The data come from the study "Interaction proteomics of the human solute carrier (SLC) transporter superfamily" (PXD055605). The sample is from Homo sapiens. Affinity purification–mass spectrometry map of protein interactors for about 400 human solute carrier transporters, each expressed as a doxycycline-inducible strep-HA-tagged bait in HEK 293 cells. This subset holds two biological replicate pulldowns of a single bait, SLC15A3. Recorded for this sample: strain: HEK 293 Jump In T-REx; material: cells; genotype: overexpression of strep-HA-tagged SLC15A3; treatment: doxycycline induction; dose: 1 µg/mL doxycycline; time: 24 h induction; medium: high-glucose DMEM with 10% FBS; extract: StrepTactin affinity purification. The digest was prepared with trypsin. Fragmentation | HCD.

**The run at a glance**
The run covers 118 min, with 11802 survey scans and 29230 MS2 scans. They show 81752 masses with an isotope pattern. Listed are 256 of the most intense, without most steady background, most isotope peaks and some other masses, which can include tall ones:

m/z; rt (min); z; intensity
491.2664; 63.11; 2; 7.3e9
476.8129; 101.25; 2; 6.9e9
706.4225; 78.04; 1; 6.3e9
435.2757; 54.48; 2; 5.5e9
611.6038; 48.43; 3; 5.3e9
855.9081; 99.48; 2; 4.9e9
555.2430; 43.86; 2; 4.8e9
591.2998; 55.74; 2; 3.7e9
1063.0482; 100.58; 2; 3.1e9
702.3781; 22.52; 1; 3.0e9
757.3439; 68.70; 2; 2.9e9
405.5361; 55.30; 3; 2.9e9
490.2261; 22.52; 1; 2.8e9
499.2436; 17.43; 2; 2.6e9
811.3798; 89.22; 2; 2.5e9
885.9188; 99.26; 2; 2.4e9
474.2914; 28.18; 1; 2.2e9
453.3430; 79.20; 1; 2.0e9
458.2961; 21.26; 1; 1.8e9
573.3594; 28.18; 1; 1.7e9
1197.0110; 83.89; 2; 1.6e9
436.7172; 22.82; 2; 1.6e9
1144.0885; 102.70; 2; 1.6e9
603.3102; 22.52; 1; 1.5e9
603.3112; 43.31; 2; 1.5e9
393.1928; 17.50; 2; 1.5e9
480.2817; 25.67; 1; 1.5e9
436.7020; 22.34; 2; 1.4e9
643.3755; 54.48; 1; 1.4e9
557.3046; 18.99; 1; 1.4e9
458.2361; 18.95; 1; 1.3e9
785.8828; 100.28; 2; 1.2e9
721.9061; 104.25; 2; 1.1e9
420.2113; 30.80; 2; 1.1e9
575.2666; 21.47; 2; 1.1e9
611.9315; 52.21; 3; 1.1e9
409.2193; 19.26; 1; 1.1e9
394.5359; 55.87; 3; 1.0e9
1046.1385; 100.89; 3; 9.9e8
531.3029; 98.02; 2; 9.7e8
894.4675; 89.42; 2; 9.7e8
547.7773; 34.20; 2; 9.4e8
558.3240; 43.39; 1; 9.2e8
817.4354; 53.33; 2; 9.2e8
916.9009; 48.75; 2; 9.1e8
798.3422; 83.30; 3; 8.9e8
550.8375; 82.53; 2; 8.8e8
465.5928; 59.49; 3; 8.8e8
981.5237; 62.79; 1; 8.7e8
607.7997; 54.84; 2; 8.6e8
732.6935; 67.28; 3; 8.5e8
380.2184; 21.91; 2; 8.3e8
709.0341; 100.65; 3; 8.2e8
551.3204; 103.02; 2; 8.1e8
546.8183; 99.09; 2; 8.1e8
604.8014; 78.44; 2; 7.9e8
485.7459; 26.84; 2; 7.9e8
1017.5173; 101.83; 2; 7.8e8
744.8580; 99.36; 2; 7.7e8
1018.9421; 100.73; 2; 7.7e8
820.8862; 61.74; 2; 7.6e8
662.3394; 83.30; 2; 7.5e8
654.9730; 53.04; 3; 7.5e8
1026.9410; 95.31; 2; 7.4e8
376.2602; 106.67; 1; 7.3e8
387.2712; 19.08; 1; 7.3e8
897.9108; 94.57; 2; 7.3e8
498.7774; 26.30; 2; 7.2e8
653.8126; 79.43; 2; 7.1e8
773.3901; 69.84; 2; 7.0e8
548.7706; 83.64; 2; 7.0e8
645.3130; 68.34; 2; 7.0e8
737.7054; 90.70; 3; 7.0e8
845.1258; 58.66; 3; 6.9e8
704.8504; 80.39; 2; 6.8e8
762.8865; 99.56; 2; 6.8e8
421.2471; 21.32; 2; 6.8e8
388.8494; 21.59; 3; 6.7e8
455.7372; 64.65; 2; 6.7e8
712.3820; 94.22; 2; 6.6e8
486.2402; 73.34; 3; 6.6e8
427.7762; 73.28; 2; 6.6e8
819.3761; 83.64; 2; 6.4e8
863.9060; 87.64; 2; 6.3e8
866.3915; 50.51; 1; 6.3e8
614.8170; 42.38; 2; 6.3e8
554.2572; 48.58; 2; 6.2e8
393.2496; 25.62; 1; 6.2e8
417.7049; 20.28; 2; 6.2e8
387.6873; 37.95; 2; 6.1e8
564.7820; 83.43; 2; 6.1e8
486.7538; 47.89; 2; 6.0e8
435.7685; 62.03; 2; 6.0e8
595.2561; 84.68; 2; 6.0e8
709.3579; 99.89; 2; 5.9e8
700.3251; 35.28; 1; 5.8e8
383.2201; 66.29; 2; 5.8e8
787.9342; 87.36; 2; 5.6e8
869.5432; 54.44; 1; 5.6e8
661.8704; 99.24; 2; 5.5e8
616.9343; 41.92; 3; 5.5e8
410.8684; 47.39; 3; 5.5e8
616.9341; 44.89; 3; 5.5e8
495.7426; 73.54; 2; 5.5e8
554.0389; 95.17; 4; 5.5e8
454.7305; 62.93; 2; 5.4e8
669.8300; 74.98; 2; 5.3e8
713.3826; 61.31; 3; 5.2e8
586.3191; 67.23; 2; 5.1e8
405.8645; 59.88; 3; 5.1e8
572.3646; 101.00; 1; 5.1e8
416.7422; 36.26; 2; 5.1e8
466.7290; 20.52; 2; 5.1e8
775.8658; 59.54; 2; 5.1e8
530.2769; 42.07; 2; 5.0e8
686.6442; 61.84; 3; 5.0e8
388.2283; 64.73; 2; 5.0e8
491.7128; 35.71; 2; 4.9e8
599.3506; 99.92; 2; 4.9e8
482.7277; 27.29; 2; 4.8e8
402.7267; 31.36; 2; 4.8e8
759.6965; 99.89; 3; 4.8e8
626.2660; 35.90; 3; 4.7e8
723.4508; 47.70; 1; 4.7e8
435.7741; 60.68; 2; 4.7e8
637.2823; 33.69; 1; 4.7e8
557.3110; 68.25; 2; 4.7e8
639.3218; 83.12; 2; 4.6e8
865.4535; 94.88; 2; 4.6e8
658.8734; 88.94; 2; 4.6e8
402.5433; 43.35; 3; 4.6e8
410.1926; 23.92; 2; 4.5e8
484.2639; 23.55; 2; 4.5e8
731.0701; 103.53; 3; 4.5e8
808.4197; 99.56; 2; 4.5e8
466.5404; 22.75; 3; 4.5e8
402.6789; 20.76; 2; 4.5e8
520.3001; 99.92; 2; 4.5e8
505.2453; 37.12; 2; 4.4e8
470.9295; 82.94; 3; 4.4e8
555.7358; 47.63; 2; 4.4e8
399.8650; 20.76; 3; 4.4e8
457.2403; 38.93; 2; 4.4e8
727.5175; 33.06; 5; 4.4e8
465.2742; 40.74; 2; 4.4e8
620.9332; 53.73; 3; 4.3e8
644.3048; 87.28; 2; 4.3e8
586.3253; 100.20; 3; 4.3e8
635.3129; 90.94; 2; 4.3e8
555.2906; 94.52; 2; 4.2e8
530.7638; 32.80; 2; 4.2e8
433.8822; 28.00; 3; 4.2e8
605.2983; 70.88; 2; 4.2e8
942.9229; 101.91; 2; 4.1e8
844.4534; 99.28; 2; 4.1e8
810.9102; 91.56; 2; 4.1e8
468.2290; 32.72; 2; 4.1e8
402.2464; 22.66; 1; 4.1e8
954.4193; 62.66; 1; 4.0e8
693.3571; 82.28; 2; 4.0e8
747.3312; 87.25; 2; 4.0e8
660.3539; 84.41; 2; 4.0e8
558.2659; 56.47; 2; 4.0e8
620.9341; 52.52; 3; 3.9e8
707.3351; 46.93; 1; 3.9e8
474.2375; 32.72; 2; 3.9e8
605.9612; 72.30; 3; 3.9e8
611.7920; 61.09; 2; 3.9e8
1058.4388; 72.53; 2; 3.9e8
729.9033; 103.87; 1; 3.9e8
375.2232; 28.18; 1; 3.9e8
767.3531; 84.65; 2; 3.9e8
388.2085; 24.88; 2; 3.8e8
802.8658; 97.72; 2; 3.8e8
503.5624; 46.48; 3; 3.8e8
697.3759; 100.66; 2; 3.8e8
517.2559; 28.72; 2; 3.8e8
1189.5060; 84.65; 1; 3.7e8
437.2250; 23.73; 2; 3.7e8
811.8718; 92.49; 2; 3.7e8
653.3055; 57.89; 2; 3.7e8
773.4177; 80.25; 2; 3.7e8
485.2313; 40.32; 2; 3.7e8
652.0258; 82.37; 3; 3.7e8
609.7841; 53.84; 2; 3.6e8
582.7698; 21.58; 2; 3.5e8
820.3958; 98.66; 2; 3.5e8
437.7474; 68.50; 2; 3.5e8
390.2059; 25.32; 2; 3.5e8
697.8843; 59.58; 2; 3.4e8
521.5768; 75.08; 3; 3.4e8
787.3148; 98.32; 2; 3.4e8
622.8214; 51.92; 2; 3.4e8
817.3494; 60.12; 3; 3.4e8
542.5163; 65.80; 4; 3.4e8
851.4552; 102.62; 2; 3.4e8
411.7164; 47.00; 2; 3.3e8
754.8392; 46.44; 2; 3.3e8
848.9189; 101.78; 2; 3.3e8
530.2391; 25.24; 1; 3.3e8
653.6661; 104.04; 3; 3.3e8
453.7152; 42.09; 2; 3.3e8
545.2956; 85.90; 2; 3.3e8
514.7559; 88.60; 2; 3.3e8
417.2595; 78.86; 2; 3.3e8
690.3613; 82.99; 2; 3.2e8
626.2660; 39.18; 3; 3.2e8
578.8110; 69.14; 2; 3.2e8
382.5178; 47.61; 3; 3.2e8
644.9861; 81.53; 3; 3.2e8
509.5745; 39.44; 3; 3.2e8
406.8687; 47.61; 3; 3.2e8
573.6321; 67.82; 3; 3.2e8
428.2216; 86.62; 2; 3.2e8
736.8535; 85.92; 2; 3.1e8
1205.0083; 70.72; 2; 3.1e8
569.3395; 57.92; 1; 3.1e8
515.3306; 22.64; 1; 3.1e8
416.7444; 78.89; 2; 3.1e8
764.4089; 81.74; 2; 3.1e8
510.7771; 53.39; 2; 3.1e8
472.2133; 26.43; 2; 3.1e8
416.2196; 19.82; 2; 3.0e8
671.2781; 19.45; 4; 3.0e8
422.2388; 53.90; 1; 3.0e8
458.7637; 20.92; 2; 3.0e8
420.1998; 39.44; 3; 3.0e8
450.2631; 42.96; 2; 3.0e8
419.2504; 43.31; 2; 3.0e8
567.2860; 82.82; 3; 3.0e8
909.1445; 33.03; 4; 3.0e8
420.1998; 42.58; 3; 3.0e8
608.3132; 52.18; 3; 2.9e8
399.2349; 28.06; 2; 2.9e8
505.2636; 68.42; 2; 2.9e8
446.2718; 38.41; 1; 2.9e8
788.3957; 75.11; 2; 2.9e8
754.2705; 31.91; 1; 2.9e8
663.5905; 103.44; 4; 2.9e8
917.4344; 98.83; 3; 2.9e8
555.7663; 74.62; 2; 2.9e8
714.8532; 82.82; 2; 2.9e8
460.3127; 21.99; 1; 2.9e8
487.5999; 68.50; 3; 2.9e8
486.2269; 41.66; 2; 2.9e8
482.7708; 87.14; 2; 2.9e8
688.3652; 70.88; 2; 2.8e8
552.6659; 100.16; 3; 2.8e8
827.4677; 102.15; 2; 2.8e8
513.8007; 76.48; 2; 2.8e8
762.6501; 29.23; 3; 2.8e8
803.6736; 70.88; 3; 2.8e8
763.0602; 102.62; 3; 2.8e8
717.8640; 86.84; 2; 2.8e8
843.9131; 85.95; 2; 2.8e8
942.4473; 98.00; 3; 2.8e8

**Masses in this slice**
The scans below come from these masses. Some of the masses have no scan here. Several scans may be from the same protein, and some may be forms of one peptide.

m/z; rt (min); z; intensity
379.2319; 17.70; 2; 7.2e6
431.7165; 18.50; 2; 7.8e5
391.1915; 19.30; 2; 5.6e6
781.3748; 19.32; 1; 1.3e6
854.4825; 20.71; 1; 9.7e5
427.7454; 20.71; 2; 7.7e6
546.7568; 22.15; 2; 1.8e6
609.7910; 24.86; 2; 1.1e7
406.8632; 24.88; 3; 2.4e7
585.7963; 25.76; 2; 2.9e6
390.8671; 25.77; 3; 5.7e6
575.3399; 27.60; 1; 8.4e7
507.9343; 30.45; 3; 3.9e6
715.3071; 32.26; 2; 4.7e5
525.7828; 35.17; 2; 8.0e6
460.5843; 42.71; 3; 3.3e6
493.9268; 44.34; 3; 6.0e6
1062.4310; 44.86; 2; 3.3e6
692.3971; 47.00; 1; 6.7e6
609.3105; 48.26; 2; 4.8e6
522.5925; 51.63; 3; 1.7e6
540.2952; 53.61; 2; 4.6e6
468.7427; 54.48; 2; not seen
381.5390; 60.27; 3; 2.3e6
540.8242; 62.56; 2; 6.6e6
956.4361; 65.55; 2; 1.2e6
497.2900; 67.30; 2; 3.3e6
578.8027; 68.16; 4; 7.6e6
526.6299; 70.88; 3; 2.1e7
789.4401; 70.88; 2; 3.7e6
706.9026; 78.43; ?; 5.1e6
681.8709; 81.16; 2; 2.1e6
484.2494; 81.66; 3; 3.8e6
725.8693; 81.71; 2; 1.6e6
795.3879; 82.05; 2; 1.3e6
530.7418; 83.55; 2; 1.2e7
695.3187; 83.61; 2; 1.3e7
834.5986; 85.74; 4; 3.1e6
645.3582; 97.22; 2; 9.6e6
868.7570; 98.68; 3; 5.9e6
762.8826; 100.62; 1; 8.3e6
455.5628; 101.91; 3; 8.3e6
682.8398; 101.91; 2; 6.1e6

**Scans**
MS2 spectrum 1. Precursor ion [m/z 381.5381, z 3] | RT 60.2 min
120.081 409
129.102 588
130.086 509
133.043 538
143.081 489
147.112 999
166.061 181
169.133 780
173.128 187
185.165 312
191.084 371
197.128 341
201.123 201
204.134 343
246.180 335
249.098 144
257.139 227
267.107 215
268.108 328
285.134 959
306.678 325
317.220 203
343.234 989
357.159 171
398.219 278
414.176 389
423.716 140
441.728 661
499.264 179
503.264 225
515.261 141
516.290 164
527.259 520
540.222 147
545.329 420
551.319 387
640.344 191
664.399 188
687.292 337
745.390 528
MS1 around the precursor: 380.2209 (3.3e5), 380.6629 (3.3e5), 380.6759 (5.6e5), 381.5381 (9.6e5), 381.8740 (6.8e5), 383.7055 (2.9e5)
What each peak is:
  147.112 y1 +K
  246.180 y2 +V
  343.234 y3 +P
  503.264 y4 +C(cam)
  745.390 y6 +EL
  441.728 y7^2 +H
  515.261 y8^2 +F
  398.219 b3 +LFH
  527.259 b4 +E
  640.344 b5 +L
  129.102 y1-18
  130.086 y1-17
  499.264 a4
  357.159 int C(cam)PV
  414.176 int FHE
  540.222 int HELC(cam)
  120.081 imm F
  133.043 imm C(cam)
Peptide call: LFHELC(cam)PVK (99%)

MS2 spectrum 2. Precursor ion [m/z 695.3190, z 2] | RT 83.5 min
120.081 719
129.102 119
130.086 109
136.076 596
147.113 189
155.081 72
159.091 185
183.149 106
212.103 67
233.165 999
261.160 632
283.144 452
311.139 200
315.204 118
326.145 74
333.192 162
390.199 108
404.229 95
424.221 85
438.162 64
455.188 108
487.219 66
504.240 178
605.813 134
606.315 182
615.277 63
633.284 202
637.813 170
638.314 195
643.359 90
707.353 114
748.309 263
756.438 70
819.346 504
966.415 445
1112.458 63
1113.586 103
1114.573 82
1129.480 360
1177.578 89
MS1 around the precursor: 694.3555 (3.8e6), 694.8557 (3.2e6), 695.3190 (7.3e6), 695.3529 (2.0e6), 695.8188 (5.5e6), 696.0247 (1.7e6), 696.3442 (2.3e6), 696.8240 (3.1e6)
What each peak is:
  147.113 y1 +K
  390.199 y3 +NE
  504.240 y4 +N
  633.284 y5 +E
  748.309 y6 +D
  819.346 y7 +A
  966.415 y8 +F
  1129.480 y9 +Y
  261.160 b2 +LF
  424.221 b3 +Y
  129.102 y1-18
  130.086 y1-17
  487.219 y4-17
  615.277 y5-18
  1112.458 y9-17
  233.165 a2
  283.144 int FY-28
  311.139 int FY
  120.081 imm F
  136.076 imm Y
Peptide call: LFYFADENNEK (99%)

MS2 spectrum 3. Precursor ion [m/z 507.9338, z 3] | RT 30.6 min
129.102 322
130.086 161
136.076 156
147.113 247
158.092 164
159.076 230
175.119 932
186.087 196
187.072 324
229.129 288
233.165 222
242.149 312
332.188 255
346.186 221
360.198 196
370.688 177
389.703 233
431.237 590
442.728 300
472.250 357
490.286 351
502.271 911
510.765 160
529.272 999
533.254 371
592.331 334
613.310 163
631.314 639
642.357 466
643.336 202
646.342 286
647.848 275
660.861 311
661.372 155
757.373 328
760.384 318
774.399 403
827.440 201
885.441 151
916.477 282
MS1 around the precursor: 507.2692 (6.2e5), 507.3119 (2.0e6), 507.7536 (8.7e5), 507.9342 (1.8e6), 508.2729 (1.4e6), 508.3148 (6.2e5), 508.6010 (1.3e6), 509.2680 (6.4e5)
What each peak is:
  175.119 y1 +R
  360.198 y3 +QG
  431.237 y4 +A
  502.271 y5 +A
  631.314 y6 +E
  592.331 y11^2
  660.861 y12^2 +H
  346.186 b6^2
  389.703 b7^2 +S
  510.765 b9^2 +LE
  158.092 y1-17
  613.310 y6-18
  760.384 b7-18
  490.286 int HRPV
Peptide call: SNHRPVSLEAAQGR (99%)

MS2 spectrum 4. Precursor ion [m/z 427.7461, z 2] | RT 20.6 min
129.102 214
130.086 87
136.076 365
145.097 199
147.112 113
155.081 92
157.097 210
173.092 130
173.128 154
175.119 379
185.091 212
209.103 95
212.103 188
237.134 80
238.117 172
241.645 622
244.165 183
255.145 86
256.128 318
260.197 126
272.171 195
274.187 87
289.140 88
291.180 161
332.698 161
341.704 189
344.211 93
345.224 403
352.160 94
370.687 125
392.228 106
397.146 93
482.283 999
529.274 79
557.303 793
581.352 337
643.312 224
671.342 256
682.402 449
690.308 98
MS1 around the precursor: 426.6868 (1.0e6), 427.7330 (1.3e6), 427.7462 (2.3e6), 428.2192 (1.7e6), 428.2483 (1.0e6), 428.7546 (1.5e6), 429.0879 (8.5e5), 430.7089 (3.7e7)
What each peak is:
  175.119 y1 +R
  274.187 y2 +V
  345.224 y3 +A
  482.283 y4 +H
  241.645 y4^2
  581.352 y5 +V
  291.180 y5^2
  682.402 y6 +T
  341.704 y6^2
  392.228 y7^2 +T
  173.092 b2 +AT
  332.698 y6-18^2
  155.081 b2-18
  256.128 b3-18
  145.097 a2
  209.103 int HA
  237.134 int VH
Peptide call: ATTVHAVR (99%)

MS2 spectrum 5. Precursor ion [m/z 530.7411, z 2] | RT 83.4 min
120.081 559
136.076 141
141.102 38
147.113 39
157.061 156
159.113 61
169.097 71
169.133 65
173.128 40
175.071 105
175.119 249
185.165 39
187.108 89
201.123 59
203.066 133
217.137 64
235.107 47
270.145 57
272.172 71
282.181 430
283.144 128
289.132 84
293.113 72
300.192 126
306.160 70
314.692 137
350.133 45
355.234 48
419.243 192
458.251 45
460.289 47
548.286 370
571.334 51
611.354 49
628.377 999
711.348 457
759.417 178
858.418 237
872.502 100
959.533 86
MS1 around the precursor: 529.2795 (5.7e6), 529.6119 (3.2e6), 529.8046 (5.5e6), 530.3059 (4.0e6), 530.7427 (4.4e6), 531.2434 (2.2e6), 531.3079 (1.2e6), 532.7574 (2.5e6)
What each peak is:
  175.119 y1 +R
  306.160 y2 +M
  419.243 y3 +I
  548.286 y4 +E
  711.348 y5 +Y
  858.418 y6 +F
  203.066 b2 +SD
  350.133 b3 +F
  289.132 y2-17
  175.071 a2
  293.113 int YE
  120.081 imm F
  136.076 imm Y
Peptide call: SDFYEIMR (99%)

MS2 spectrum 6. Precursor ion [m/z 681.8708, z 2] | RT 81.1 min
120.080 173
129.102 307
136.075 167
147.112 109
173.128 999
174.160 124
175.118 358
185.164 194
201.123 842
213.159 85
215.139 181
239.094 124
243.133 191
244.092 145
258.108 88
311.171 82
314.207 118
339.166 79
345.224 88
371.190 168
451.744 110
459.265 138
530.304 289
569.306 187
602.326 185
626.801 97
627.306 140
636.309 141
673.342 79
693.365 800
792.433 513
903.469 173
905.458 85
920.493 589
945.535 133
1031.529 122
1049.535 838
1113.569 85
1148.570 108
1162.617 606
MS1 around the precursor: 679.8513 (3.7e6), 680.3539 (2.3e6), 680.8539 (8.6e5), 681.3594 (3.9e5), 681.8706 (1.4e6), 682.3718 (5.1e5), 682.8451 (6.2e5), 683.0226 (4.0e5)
What each peak is:
  175.118 y1 +R
  345.224 y3 +GI
  459.265 y4 +N
  530.304 y5 +A
  693.365 y6 +Y
  792.433 y7 +V
  920.493 y8 +Q
  1049.535 y9 +E
  1162.617 y10 +I
  201.123 b2 +TV
  314.207 b3 +I
  903.469 y8-17
  1031.529 y9-18
  173.128 a2
  185.164 int VI-28
  213.159 int VI
  215.139 int IE-28
  243.133 int IE
  258.108 int EQ
  371.190 int IEQ
  136.075 imm Y
Peptide call: TVIEQVYANGIR (99%)

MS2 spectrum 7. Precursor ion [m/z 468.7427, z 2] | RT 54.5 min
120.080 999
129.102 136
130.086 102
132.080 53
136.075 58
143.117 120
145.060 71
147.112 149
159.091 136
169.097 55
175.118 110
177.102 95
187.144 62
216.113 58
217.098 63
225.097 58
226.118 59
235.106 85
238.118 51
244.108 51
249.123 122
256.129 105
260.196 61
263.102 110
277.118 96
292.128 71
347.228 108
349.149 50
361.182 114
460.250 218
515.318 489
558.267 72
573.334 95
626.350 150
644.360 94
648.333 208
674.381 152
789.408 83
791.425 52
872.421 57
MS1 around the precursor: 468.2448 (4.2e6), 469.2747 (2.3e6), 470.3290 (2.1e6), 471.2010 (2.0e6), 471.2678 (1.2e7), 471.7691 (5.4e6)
What each peak is:
  175.118 y1 +R
  361.182 y3 +GE
  460.250 y4 +V
  573.334 y5 +L
  674.381 y6 +T
  789.408 y7 +D
  263.102 b2 +FD
  235.106 a2
  120.080 imm F
Peptide call: FDTLVGER (99%)

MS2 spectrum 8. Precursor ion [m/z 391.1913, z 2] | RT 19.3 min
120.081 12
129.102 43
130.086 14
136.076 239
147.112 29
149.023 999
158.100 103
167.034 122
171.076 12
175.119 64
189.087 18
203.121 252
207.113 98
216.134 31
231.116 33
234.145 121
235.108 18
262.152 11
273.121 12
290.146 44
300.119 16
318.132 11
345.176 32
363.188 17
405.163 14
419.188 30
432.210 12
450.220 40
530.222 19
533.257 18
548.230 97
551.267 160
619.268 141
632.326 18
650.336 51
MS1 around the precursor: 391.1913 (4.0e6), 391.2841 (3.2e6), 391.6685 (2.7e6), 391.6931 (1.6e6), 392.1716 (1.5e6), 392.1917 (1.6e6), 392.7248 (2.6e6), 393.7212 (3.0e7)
What each peak is:
  147.112 y1 +K
  234.145 y2 +S
  363.188 y3 +E
  450.220 y4 +S
  551.267 y5 +T
  650.336 y6 +V
  231.116 b2 +MV
  129.102 y1-18
  130.086 y1-17
  216.134 y2-18
  345.176 y3-18
  432.210 y4-18
  533.257 y5-18
  632.326 y6-18
  530.222 b5-18
  203.121 a2
  300.119 int TSE-18
  318.132 int TSE
  405.163 int TSES
Peptide call: MVTSESK (99%)

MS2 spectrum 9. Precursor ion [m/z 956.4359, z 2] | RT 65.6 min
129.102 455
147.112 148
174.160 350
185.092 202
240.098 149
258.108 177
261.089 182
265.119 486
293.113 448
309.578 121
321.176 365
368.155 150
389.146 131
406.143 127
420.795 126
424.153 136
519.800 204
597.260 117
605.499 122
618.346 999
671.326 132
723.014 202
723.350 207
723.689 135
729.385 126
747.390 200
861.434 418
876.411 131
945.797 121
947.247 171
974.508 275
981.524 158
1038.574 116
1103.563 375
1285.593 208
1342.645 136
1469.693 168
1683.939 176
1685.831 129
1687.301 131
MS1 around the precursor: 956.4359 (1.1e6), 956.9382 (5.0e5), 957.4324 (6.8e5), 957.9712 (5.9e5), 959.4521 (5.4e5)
What each peak is:
  147.112 y1 +K
  321.176 y3 +SS
  618.346 y6 +PSL
  747.390 y7 +E
  861.434 y8 +N
  974.508 y9 +I
  1103.563 y10 +E
  293.113 b2 +EY
  424.153 b3 +M
  129.102 y1-18
  729.385 y7-18
  1342.645 y12-17
  406.143 b3-18
  265.119 a2
  185.092 int PS
  240.098 int EQ-18
  258.108 int EQ
  261.089 int ME
  389.146 int MEQ
Peptide call: EYMEQQEINEPSLSSK (99%)

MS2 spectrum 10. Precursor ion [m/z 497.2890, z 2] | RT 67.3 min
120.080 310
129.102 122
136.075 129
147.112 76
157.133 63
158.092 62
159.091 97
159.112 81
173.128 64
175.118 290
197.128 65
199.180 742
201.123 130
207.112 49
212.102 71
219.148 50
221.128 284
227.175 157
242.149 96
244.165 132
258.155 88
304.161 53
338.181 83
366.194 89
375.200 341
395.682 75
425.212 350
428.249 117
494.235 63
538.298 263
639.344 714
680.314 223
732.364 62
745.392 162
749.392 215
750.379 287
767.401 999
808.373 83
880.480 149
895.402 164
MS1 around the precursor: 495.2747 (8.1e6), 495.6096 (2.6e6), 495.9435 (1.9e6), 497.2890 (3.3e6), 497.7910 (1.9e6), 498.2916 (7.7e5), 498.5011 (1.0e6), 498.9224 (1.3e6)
What each peak is:
  175.118 y1 +R
  338.181 y2 +Y
  425.212 y3 +S
  538.298 y4 +L
  639.344 y5 +T
  767.401 y6 +Q
  880.480 y7 +L
  227.175 b2 +LL
  158.092 y1-17
  749.392 y6-18
  750.379 y6-17
  375.200 y6-18^2
  199.180 a2
  173.128 int LS-28
  201.123 int LS
  242.149 int LQ
  136.075 imm Y
Peptide call: LLQTLSYR (99%)

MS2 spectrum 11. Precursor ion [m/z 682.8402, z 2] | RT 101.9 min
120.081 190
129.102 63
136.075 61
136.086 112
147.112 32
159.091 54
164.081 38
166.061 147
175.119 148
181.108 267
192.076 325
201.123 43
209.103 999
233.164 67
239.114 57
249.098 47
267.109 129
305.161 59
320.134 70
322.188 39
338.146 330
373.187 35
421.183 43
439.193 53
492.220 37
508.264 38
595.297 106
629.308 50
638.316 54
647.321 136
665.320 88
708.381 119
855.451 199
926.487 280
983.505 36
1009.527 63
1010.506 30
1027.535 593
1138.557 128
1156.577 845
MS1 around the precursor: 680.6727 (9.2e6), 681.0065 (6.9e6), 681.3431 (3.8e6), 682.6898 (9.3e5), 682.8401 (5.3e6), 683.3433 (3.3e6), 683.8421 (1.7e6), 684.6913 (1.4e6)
What each peak is:
  175.119 y1 +R
  322.188 y2 +F
  508.264 y3 +W
  595.297 y4 +S
  708.381 y5 +L
  855.451 y6 +F
  926.487 y7 +A
  1027.535 y8 +T
  1156.577 y9 +E
  647.321 y10^2 +H
  209.103 b2 +AH
  338.146 b3 +E
  439.193 b4 +T
  305.161 y2-17
  1009.527 y8-18
  1010.506 y8-17
  1138.557 y9-18
  638.316 y10-18^2
  320.134 b3-18
  421.183 b4-18
  492.220 b5-18
  181.108 a2
  201.123 int LS
  239.114 int HE-28
  249.098 int HE-18
  267.109 int HE
  120.081 imm F
  159.091 imm W
Peptide call: AHETAFLSWFR (99%)

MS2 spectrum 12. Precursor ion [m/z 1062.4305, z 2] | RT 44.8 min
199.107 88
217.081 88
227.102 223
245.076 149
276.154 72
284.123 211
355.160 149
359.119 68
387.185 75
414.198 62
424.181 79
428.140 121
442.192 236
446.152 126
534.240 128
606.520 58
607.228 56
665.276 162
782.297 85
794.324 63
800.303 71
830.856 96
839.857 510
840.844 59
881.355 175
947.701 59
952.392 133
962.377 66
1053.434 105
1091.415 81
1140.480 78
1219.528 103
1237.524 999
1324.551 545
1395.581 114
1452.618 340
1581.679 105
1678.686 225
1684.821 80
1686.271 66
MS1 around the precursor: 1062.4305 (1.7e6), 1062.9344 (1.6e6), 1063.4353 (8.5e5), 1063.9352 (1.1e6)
What each peak is:
  276.154 y2 +EK
  534.240 y4 +EE
  665.276 y5 +M
  794.324 y6 +E
  881.355 y7 +S
  952.392 y8 +A
  1053.434 y9 +T
  1140.480 y10 +S
  1237.524 y11 +P
  1324.551 y12 +S
  1395.581 y13 +A
  1452.618 y14 +G
  1581.679 y15 +E
  1678.686 y16 +P
  839.857 y16^2
  245.076 b2 +DE
  359.119 b4 +GG
  446.152 b5 +S
  800.303 b9
  387.185 y3-18
  1219.528 y11-18
  830.856 y16-18^2
  428.140 b5-18
  782.297 b9-18
  217.081 a2
  199.107 int PE-28
  227.102 int PE
  284.123 int PEG
  355.160 int PEGA
  442.192 int PEGAS
Peptide call: DEGGSPEGASPSTASEMEEEK (99%)

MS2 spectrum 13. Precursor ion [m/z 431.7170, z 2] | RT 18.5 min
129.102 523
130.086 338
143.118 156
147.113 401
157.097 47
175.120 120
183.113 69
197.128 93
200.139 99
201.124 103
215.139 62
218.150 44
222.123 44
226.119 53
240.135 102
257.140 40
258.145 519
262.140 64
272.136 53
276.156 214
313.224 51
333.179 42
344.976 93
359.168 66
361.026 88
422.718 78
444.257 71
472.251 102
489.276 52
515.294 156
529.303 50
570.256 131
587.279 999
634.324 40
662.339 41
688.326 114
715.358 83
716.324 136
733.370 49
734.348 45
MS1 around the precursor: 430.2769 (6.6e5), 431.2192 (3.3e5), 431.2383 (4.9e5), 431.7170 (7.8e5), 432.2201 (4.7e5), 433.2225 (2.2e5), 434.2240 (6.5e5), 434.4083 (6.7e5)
What each peak is:
  147.113 y1 +K
  276.156 y2 +E
  272.136 b2 +RD
  359.168 b3 +S
  472.251 b4 +I
  587.279 b5 +D
  716.324 b6 +E
  129.102 y1-18
  130.086 y1-17
  258.145 y2-18
  570.256 b5-17
  444.257 a4
  688.326 a6
  183.113 int SI-18
  201.124 int SI
Peptide call: RDSIDEK (95%)

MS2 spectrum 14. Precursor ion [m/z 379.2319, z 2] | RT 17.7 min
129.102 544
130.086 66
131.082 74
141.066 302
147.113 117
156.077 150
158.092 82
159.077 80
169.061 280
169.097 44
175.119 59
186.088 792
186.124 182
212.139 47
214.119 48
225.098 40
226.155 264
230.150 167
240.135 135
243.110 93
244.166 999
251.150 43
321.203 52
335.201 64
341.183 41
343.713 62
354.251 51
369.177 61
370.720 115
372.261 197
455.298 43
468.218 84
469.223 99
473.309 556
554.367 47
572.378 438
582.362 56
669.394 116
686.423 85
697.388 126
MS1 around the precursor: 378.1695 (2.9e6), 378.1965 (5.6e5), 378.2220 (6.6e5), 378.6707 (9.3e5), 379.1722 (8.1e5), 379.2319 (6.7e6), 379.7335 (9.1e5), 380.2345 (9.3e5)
What each peak is:
  147.113 y1 +K
  244.166 y2 +P
  372.261 y3 +K
  473.309 y4 +T
  572.378 y5 +V
  686.423 y6 +N
  343.713 y6^2
  186.088 b2 +AN
  129.102 y1-18
  130.086 y1-17
  226.155 y2-18
  354.251 y3-18
  455.298 y4-18
  554.367 y5-18
  669.394 y6-17
  335.201 y6-17^2
  169.061 b2-17
  369.177 b4-17
  158.092 a2
  370.720 prec-17^2
  186.124 int NV-28
  212.139 int TK-18
  214.119 int NV
  230.150 int TK
Peptide call: ANVTKPK (99%)

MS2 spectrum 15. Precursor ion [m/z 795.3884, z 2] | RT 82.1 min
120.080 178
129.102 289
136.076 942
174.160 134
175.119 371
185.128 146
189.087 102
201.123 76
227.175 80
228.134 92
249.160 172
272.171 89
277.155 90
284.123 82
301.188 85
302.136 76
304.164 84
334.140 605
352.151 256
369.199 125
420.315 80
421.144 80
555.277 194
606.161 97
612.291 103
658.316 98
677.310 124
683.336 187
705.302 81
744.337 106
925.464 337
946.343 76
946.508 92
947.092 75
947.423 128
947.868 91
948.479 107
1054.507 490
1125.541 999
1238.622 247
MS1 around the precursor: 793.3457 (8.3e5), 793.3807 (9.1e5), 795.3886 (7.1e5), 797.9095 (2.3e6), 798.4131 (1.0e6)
What each peak is:
  175.119 y1 +R
  369.199 y3 +GH
  555.277 y4 +W
  683.336 y5 +Q
  925.464 y7 +EI
  1054.507 y8 +E
  1125.541 y9 +A
  1238.622 y10 +I
  189.087 b2 +TS
  352.151 b3 +Y
  334.140 b3-18
  185.128 int IA
  249.160 int YI-28
  277.155 int YI
  136.076 imm Y
Peptide call: TSYIAEEIQWGHR (99%)

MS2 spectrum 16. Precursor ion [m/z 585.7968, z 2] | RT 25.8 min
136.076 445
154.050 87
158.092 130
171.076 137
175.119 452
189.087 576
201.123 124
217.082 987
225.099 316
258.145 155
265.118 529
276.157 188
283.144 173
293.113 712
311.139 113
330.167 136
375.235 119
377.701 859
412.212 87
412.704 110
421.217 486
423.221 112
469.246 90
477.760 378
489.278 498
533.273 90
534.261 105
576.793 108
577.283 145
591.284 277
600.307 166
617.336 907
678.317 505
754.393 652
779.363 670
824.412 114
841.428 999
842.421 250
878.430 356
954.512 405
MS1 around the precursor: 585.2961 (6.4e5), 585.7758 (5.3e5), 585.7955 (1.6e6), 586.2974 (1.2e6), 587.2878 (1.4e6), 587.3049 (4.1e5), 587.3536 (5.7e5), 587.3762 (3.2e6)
What each peak is:
  175.119 y1 +R
  375.235 y3 +SL
  489.278 y4 +N
  617.336 y5 +Q
  754.393 y6 +H
  377.701 y6^2
  841.428 y7 +S
  421.217 y7^2
  954.512 y8 +L
  477.760 y8^2
  217.082 b2 +SE
  330.167 b3 +L
  158.092 y1-17
  600.307 y5-17
  412.212 y7-18^2
  412.704 y7-17^2
  469.246 y8-17^2
  533.273 y9-18^2
  189.087 a2
  576.793 prec-18^2
  577.283 prec-17^2
  201.123 int LS
  225.099 int SH
Peptide call: SELSHQNSLR (99%)

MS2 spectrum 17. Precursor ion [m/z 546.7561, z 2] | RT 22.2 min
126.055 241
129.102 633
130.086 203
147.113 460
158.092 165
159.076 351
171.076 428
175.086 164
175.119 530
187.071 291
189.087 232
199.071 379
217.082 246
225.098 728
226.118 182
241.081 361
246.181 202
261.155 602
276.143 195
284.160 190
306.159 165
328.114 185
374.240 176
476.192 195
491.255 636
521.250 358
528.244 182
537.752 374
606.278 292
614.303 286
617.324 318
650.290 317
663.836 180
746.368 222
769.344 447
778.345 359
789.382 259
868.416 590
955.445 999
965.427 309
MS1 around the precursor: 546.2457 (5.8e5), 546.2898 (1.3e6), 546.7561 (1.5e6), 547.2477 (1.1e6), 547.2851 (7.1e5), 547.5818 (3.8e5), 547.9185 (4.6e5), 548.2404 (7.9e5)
What each peak is:
  175.119 y1 +R
  491.255 y4 +TTN
  606.278 y5 +D
  769.344 y6 +Y
  868.416 y7 +V
  955.445 y8 +S
  225.098 b2 +HS
  158.092 y1-17
  306.159 b3-18
  537.752 prec-18^2
Peptide call: HSVYDTTNR (99%)

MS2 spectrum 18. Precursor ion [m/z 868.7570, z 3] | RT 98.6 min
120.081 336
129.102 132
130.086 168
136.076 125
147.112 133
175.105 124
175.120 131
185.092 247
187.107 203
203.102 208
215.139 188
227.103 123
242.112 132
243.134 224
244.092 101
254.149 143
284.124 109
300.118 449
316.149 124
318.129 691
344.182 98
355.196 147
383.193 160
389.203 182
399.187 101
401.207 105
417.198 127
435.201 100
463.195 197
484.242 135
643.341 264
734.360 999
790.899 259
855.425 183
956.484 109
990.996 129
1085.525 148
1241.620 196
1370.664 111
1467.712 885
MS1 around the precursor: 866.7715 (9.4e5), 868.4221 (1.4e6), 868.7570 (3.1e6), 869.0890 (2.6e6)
What each peak is:
  147.112 y1 +K
  187.107 y3^2 +PE
  1467.712 y12
  734.360 y12^2
  790.899 y13^2 +I
  855.425 y14^2 +E
  1085.525 y18^2
  129.102 y1-18
  130.086 y1-17
  355.196 y3-18
  215.139 int EL-28
  227.103 int PE
  243.134 int EL
  120.081 imm F
  136.076 imm Y
Peptide call: SMVDELFAEIVRQM(ox)NYSSLPEK isolated at M+2 (65%)

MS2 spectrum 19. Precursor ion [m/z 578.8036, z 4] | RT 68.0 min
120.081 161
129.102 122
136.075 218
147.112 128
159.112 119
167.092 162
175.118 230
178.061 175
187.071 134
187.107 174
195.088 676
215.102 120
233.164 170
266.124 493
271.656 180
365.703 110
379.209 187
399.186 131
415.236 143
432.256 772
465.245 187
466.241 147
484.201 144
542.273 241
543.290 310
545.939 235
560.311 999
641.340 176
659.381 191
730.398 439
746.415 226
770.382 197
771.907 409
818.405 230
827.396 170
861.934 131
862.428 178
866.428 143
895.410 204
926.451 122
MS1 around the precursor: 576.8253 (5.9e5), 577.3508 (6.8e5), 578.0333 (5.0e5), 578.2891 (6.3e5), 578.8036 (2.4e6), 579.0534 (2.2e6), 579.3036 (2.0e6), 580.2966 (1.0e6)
What each peak is: -
Peptide call: unassigned

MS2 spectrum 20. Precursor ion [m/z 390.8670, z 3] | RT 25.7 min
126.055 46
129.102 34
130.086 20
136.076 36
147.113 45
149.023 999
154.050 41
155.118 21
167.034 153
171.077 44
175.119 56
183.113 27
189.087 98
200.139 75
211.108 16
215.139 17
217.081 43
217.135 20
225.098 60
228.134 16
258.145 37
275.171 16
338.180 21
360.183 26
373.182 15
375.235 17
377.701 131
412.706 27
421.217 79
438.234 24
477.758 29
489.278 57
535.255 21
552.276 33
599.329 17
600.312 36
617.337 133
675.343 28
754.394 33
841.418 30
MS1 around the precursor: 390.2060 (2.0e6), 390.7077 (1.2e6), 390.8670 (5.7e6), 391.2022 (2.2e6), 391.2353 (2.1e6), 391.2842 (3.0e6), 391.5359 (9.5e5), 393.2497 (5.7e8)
Same neutral mass as scan 16, in a different charge state and at about the same time. Shared peaks include scan 16's y1, y3, y4, y5, y6, y6^2, y7^2 and y8^2.
What each peak is:
  175.119 y1 +R
  375.235 y3 +SL
  489.278 y4 +N
  617.337 y5 +Q
  754.394 y6 +H
  377.701 y6^2
  421.217 y7^2 +S
  477.758 y8^2 +L
  217.081 b2 +SE
  599.329 y5-18
  600.312 y5-17
  412.706 y7-17^2
  189.087 a2
  338.180 int LSH
Peptide call: SELSHQNSLR (99%)

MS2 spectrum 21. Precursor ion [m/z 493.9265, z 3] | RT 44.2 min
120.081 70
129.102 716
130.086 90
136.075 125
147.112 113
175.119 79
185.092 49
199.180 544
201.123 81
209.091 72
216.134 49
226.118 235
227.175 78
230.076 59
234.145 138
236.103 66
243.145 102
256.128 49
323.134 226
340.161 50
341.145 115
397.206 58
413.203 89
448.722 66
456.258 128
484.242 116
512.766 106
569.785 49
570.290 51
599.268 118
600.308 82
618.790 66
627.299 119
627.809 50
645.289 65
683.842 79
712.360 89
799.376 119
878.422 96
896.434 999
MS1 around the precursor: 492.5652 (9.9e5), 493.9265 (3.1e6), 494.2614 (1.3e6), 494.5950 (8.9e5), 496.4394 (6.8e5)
What each peak is:
  147.112 y1 +K
  234.145 y2 +S
  397.206 y3 +Y
  484.242 y4 +S
  599.268 y5 +D
  712.360 y6 +I
  799.376 y7 +S
  896.434 y8 +P
  448.722 y8^2
  512.766 y9^2 +K
  569.785 y10^2 +N
  627.299 y11^2 +D
  683.842 y12^2 +I
  227.175 b2 +II
  129.102 y1-18
  130.086 y1-17
  216.134 y2-18
  878.422 y8-18
  618.790 y11-17^2
  199.180 a2
  185.092 int PS
  201.123 int SI
  230.076 int DN
  243.145 int NK
  413.203 int PSID
  136.075 imm Y
  570.290 y10^2 13C
Peptide call: IIDNKPSIDSYSK (99%)

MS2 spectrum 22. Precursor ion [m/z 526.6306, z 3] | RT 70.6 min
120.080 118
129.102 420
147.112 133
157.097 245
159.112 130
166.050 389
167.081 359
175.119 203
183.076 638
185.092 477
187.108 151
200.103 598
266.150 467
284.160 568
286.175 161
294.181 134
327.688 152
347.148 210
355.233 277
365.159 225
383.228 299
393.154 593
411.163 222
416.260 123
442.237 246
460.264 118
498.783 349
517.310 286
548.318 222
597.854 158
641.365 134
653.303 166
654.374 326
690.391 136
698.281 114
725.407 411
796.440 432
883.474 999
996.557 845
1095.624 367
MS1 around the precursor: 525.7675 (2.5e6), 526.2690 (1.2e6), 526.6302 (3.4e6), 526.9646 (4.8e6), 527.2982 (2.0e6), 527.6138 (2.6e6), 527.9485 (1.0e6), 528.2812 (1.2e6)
What each peak is:
  175.119 y1 +R
  416.260 y4 +VAA
  517.310 y5 +T
  654.374 y6 +H
  327.688 y6^2
  725.407 y7 +A
  796.440 y8 +A
  883.474 y9 +S
  442.237 y9^2
  996.557 y10 +L
  498.783 y10^2
  1095.624 y11 +V
  548.318 y11^2
  597.854 y12^2 +V
  641.365 y13^2 +S
  460.264 y14^3 +P
  200.103 b2 +AQ
  183.076 b2-17
  157.097 int PS-28
  159.112 int SV-28
  167.081 int PS-18
  185.092 int PS
  187.108 int SV
  266.150 int PSV-18
  284.160 int PSV
  286.175 int SVV
  383.228 int PSVV
Peptide call: AQPSVVLSAAHTVAAR (99%)

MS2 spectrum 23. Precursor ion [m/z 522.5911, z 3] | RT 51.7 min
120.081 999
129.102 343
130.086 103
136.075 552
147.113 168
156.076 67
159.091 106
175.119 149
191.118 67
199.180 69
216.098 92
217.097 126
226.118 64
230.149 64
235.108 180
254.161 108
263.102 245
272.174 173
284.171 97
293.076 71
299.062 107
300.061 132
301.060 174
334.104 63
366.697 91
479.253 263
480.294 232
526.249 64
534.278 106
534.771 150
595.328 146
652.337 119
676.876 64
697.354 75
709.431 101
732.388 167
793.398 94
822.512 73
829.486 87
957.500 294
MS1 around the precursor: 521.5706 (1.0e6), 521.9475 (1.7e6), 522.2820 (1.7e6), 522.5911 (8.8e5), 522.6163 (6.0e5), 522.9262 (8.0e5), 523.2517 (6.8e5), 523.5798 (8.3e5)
What each peak is:
  175.119 y1 +R
  272.174 y2 +P
  595.328 y5 +SHV
  732.388 y6 +H
  366.697 y6^2
  957.500 y8 +PQ
  479.253 y8^2
  652.337 y11^2 +FAQ
  263.102 b2 +FD
  254.161 y2-18
  534.278 y9-18^2
  534.771 y9-17^2
  235.108 a2
  226.118 int QP
  120.081 imm F
Peptide call: FDFAQPQHSHVPR (99%)

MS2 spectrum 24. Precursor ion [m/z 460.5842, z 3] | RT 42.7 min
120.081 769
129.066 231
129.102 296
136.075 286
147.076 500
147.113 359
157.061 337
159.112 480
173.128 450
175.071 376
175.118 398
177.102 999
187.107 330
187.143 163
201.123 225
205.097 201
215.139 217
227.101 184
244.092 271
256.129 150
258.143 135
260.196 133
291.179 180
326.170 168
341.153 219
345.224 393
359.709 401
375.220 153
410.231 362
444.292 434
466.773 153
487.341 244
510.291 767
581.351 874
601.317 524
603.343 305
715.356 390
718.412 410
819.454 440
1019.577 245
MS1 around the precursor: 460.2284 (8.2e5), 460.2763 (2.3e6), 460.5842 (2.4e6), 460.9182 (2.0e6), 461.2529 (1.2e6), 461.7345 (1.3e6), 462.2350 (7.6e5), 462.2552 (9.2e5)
What each peak is:
  175.118 y1 +R
  345.224 y3 +GL
  444.292 y4 +V
  581.351 y5 +H
  291.179 y5^2
  718.412 y6 +H
  359.709 y6^2
  819.454 y7 +T
  410.231 y7^2
  466.773 y8^2 +L
  1019.577 y9 +S
  510.291 y9^2
  603.343 y11^2 +SV
  175.071 b2 +SS
  157.061 b2-18
  244.092 b3-18
  147.076 a2
  159.112 int SV-28
  173.128 int SL-28
  187.107 int SV
  187.143 int LT-28
  201.123 int SL
  215.139 int LT
Peptide call: SSSVSLTHHVGLR (99%)

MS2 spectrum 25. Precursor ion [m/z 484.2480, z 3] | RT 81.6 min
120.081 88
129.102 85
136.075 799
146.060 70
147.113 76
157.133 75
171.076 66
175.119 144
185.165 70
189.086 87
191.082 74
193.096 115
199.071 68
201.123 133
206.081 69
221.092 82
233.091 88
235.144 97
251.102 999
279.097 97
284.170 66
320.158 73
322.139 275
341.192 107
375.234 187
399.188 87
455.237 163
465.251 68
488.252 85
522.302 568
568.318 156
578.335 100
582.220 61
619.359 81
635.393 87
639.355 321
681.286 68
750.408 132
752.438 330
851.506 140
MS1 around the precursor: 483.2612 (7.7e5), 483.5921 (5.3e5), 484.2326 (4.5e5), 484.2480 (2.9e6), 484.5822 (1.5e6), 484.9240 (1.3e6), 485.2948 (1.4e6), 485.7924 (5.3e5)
What each peak is:
  147.113 y1 +K
  284.170 y2 +H
  341.192 y3 +G
  455.237 y4 +N
  568.318 y5 +L
  639.355 y6 +A
  752.438 y7 +L
  851.506 y8 +V
  279.097 b2 +DY
  129.102 y1-18
  582.220 b5-18
  681.286 b6-18
  251.102 a2
  193.096 int GY-28
  221.092 int GY
  320.158 int GYV
  322.139 int YTG
  136.075 imm Y
Peptide call: DYTGYVLALNGHK (99%)

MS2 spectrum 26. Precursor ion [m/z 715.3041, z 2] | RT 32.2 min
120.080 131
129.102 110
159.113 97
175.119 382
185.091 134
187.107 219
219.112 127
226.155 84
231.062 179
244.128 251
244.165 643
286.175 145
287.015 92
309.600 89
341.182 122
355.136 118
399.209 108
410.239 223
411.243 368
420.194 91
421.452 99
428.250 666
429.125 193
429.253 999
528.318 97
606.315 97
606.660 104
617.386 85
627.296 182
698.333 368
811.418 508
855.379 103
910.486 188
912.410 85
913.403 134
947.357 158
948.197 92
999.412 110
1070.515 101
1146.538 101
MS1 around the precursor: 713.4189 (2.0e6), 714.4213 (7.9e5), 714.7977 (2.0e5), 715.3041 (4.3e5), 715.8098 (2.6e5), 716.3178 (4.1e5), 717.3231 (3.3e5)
What each peak is:
  175.119 y1 +R
  399.209 y3 +SH
  627.296 y5 +NN
  698.333 y6 +A
  811.418 y7 +L
  910.486 y8 +V
  1070.515 y9 +C(cam)
  231.062 b2 +DD
Peptide call: DDEC(cam)VLANNSHR (90%)

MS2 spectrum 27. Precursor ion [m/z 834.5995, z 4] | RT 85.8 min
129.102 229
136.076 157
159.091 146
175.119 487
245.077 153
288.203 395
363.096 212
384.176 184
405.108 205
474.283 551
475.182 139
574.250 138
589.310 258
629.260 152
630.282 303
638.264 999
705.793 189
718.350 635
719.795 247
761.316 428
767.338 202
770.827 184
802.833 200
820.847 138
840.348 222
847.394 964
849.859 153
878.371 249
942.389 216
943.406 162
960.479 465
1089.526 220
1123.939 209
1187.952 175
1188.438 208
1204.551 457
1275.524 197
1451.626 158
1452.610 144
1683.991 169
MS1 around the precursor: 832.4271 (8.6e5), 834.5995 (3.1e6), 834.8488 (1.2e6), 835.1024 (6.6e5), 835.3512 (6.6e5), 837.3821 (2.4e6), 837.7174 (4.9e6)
What each peak is:
  175.119 y1 +R
  288.203 y2 +I
  474.283 y3 +W
  589.310 y4 +D
  718.350 y5 +E
  847.394 y6 +E
  960.479 y7 +L
  1089.526 y8 +E
  1204.551 y9 +D
  1451.626 y11 +SC(cam)
  630.282 b5
  767.338 b6 +H
  384.176 b6^2
  1275.524 b10
  638.264 b10^2
  719.795 b11^2 +Y
  820.847 b13^2 +TT
  942.389 b16^2 +GGE
  1187.952 b20^2
  629.260 b10-18^2
  761.316 b12-18^2
  840.348 b14-18^2
  245.077 int DE
  363.096 int SC(cam)D
  405.108 int C(cam)DE
  136.076 imm Y
  159.091 imm W
Peptide call: RTEQDHYETDYTTGGESC(cam)DELEEDWIR isolated at M+1 (99%)

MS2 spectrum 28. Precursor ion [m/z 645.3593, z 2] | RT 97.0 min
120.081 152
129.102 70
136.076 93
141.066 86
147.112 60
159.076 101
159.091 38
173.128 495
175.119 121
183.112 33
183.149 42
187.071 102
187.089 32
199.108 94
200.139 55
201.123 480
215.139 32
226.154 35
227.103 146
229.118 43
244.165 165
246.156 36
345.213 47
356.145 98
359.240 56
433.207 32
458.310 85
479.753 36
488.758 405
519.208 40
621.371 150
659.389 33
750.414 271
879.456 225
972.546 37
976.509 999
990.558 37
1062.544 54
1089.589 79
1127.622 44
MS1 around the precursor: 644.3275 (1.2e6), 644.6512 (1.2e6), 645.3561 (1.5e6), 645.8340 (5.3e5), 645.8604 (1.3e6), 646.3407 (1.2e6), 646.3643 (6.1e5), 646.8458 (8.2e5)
What each peak is:
  175.119 y1 +R
  246.156 y2 +A
  359.240 y3 +L
  458.310 y4 +V
  621.371 y5 +Y
  750.414 y6 +E
  879.456 y7 +E
  976.509 y8 +P
  488.758 y8^2
  1089.589 y9 +I
  201.123 b2 +SI
  479.753 y8-18^2
  183.112 b2-18
  173.128 a2
  199.108 int PE-28
  227.103 int PE
  356.145 int PEE
  519.208 int PEEY
  136.076 imm Y
Peptide call: SIIPEEYVLAR (99%)

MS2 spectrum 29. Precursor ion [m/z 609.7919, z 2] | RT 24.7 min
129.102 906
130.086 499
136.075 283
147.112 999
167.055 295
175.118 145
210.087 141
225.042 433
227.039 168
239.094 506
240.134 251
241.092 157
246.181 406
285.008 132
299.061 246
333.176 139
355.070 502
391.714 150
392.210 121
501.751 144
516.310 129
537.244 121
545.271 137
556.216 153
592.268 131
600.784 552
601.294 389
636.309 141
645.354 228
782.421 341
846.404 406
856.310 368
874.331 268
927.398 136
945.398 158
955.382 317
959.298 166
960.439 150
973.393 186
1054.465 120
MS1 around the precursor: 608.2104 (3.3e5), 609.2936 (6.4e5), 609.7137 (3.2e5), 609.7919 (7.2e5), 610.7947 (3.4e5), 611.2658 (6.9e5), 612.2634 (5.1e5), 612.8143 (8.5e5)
What each peak is:
  147.112 y1 +K
  246.181 y2 +V
  516.310 y5 +NGV
  645.354 y6 +E
  782.421 y7 +H
  391.714 y7^2
  501.751 y9^2 +GY
  545.271 y10^2 +S
  874.331 b8
  973.393 b9 +V
  129.102 y1-18
  130.086 y1-17
  556.216 b5-18
  856.310 b8-18
  955.382 b9-18
  1054.465 b10-18
  945.398 a9
  600.784 prec-18^2
  136.075 imm Y
Peptide call: ESGYHENGVVK (99%)

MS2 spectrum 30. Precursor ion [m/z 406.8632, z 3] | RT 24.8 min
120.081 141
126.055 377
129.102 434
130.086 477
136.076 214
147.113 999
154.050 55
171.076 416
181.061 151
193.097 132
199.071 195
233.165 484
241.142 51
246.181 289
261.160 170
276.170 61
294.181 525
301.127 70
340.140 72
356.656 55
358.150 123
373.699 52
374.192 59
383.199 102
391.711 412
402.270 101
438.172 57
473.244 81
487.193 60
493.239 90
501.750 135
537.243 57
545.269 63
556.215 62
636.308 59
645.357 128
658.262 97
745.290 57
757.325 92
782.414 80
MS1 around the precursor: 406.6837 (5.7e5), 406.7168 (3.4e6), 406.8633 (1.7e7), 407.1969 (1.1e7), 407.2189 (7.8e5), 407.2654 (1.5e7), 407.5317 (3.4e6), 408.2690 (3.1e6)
Same neutral mass as scan 29, in a different charge state and at about the same time. Recurring here: that scan's y1, y2, y6, y7, y7^2, y9^2 and y10^2.
What each peak is:
  147.113 y1 +K
  246.181 y2 +V
  402.270 y4 +GV
  645.357 y6 +EN
  782.414 y7 +H
  391.711 y7^2
  473.244 y8^2 +Y
  501.750 y9^2 +G
  545.269 y10^2 +S
  129.102 y1-18
  130.086 y1-17
  383.199 y7-17^2
  493.239 y9-17^2
  199.071 b2-18
  556.215 b5-18
  301.127 int YH
  358.150 int GYH
  438.172 int HENG
  487.193 int GYHE
  136.076 imm Y
Peptide call: ESGYHENGVVK (99%)

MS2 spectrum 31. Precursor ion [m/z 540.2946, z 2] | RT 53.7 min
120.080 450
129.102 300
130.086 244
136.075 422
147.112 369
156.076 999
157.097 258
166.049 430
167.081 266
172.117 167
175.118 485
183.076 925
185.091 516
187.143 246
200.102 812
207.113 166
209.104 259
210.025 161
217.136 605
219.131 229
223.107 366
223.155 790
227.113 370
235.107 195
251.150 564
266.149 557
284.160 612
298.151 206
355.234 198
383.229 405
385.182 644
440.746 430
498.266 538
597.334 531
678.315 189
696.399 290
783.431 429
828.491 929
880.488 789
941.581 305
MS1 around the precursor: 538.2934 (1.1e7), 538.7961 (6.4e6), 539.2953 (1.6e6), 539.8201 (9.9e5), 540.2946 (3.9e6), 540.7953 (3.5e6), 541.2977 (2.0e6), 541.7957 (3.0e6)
Relative to scan 22, the neutral mass is about 498.30 Da lighter. The peaks in common include scan 22's b2. Moved by the same mass: scan 22's y6 to 156.076 (y1 here), y7 to 227.113 (y2 here), y8 to 298.151 (y3 here), y9 to 385.182 (y4 here), y10 to 498.266 (y5 here).
What each peak is:
  156.076 y1 +H
  227.113 y2 +A
  298.151 y3 +A
  385.182 y4 +S
  498.266 y5 +L
  597.334 y6 +V
  696.399 y7 +V
  783.431 y8 +S
  880.488 y9 +P
  440.746 y9^2
  200.102 b2 +AQ
  209.104 y2-18
  183.076 b2-17
  266.149 int PSV-18
  284.160 int PSV
  383.229 int PSVV
Peptide call: AQPSVVLSAAH (99%)

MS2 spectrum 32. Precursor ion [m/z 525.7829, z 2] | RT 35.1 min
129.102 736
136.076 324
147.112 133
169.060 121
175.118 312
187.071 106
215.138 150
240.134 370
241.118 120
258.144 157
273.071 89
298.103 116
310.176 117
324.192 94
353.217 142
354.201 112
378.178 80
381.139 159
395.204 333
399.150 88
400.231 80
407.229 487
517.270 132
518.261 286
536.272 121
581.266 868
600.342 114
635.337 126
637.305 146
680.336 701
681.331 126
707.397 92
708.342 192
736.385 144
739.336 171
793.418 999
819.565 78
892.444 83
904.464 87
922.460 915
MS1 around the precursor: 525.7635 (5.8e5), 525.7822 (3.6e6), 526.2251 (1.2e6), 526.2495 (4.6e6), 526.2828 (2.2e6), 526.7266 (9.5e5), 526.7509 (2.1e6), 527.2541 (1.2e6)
What each peak is:
  175.118 y1 +R
  395.204 y3 +YG
  581.266 y5 +GE
  680.336 y6 +V
  793.418 y7 +L
  922.460 y8 +E
  258.144 b2 +KE
  378.178 y3-17
  240.134 b2-18
  241.118 b2-17
  353.217 b3-18
  354.201 b3-17
  517.270 prec-17^2
  169.060 int GE-18
  187.071 int GE
  136.076 imm Y
Peptide call: KELVGEYGR (99%)

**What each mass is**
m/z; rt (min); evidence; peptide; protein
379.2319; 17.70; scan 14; ANVTKPK; TFRC
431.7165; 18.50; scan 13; RDSIDEK; DNAJC16
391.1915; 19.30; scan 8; MVTSESK; TFRC
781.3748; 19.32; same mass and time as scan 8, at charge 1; MVTSESK; TFRC
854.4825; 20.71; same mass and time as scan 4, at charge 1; ATTVHAVR; PNPLA6 (or a close relative)
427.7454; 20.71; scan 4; ATTVHAVR; PNPLA6 (or a close relative)
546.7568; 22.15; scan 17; HSVYDTTNR; DST
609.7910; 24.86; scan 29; ESGYHENGVVK; TRAM2
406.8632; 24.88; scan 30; ESGYHENGVVK; TRAM2
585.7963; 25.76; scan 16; SELSHQNSLR; KCNJ8
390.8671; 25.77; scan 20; SELSHQNSLR; KCNJ8
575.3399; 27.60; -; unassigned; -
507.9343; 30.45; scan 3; SNHRPVSLEAAQGR; LRP3
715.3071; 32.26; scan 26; DDEC(cam)VLANNSHR; DST
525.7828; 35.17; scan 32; KELVGEYGR; PNPLA6
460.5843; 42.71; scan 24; SSSVSLTHHVGLR; PDE3B
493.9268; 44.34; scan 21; IIDNKPSIDSYSK; ABCB1
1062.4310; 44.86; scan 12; DEGGSPEGASPSTASEMEEEK; PNPLA6
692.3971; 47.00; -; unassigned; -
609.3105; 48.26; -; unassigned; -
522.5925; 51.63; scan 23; FDFAQPQHSHVPR; PIGO
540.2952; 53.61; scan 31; AQPSVVLSAAH; PNPLA6
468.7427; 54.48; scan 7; FDTLVGER; ABCB1 (or a close relative)
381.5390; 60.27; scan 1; LFHELC(cam)PVK; DNAJC16
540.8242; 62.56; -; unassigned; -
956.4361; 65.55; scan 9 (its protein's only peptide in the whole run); EYMEQQEINEPSLSSK; MARVELD2 (rests on one peptide)
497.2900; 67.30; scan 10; LLQTLSYR; LRP3
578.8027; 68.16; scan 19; unassigned; -
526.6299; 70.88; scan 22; AQPSVVLSAAHTVAAR; PNPLA6
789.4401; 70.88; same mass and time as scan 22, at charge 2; AQPSVVLSAAHTVAAR; PNPLA6
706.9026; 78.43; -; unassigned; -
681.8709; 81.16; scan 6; TVIEQVYANGIR; MARCHF6
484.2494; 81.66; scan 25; DYTGYVLALNGHK; DNAJC16
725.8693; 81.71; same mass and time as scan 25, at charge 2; DYTGYVLALNGHK; DNAJC16
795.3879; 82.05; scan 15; TSYIAEEIQWGHR; KCNJ8
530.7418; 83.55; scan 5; SDFYEIMR; PNPLA6
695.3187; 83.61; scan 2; LFYFADENNEK; TRAM2
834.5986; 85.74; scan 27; RTEQDHYETDYTTGGESC(cam)DELEEDWIR isolated at M+1; OCLN
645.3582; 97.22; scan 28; SIIPEEYVLAR; KCNJ8
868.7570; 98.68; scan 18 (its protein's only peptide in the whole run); SMVDELFAEIVRQM(ox)NYSSLPEK isolated at M+2 (uncertain); RAP2C, if the peptide is right (rests on one peptide)
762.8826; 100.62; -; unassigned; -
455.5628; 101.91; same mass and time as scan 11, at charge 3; AHETAFLSWFR; TMEM160
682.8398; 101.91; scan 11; AHETAFLSWFR; TMEM160

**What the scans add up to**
- Scans 1, 13 and 25: 3 peptides of DnaJ homolog subfamily C member 16 (DNAJC16, Q9Y2G8). These scans cover residues 135-141, 370-378 and 693-705 of its 782 residues.
- Scans 2, 29 and 30: 2 peptides of Translocating chain-associated membrane protein 2 (TRAM2, Q15035). These scans cover residues 233-243 and 345-355 of its 370 residues.
- Scans 3 and 10: 2 peptides of Low-density lipoprotein receptor-related protein 3 (LRP3, O75074). These scans cover residues 321-342 of its 770 residues.
- Scans 4, 5, 12, 22, 31 and 32: 6 peptides of Patatin-like phospholipase domain-containing protein 6 (PNPLA6, Q8IY17). These scans cover residues 610-633, 685-693, 709-716 and 1335-1355 of its 1375 residues. 1 of the peptides could also come from a close relative.
- Scans 7 and 21: 2 peptides of ATP-dependent translocase ABCB1 (ABCB1, P08183). These scans cover residues 368-380 and 520-527 of its 1280 residues. 1 of the peptides could also come from a close relative.
- Scans 8 and 14: 2 peptides of Transferrin receptor protein 1 (TFRC, P02786). These scans cover residues 54-60 and 365-371 of its 760 residues.
- Scans 15, 16, 20 and 28: 3 peptides of ATP-sensitive inward rectifier potassium channel 8 (KCNJ8, Q15842). These scans cover residues 6-16, 311-323 and 372-381 of its 424 residues.
- Scans 17 and 26: 2 peptides of Dystonin (DST, Q03001). These scans cover residues 908-919 and 6758-6766 of its 7570 residues.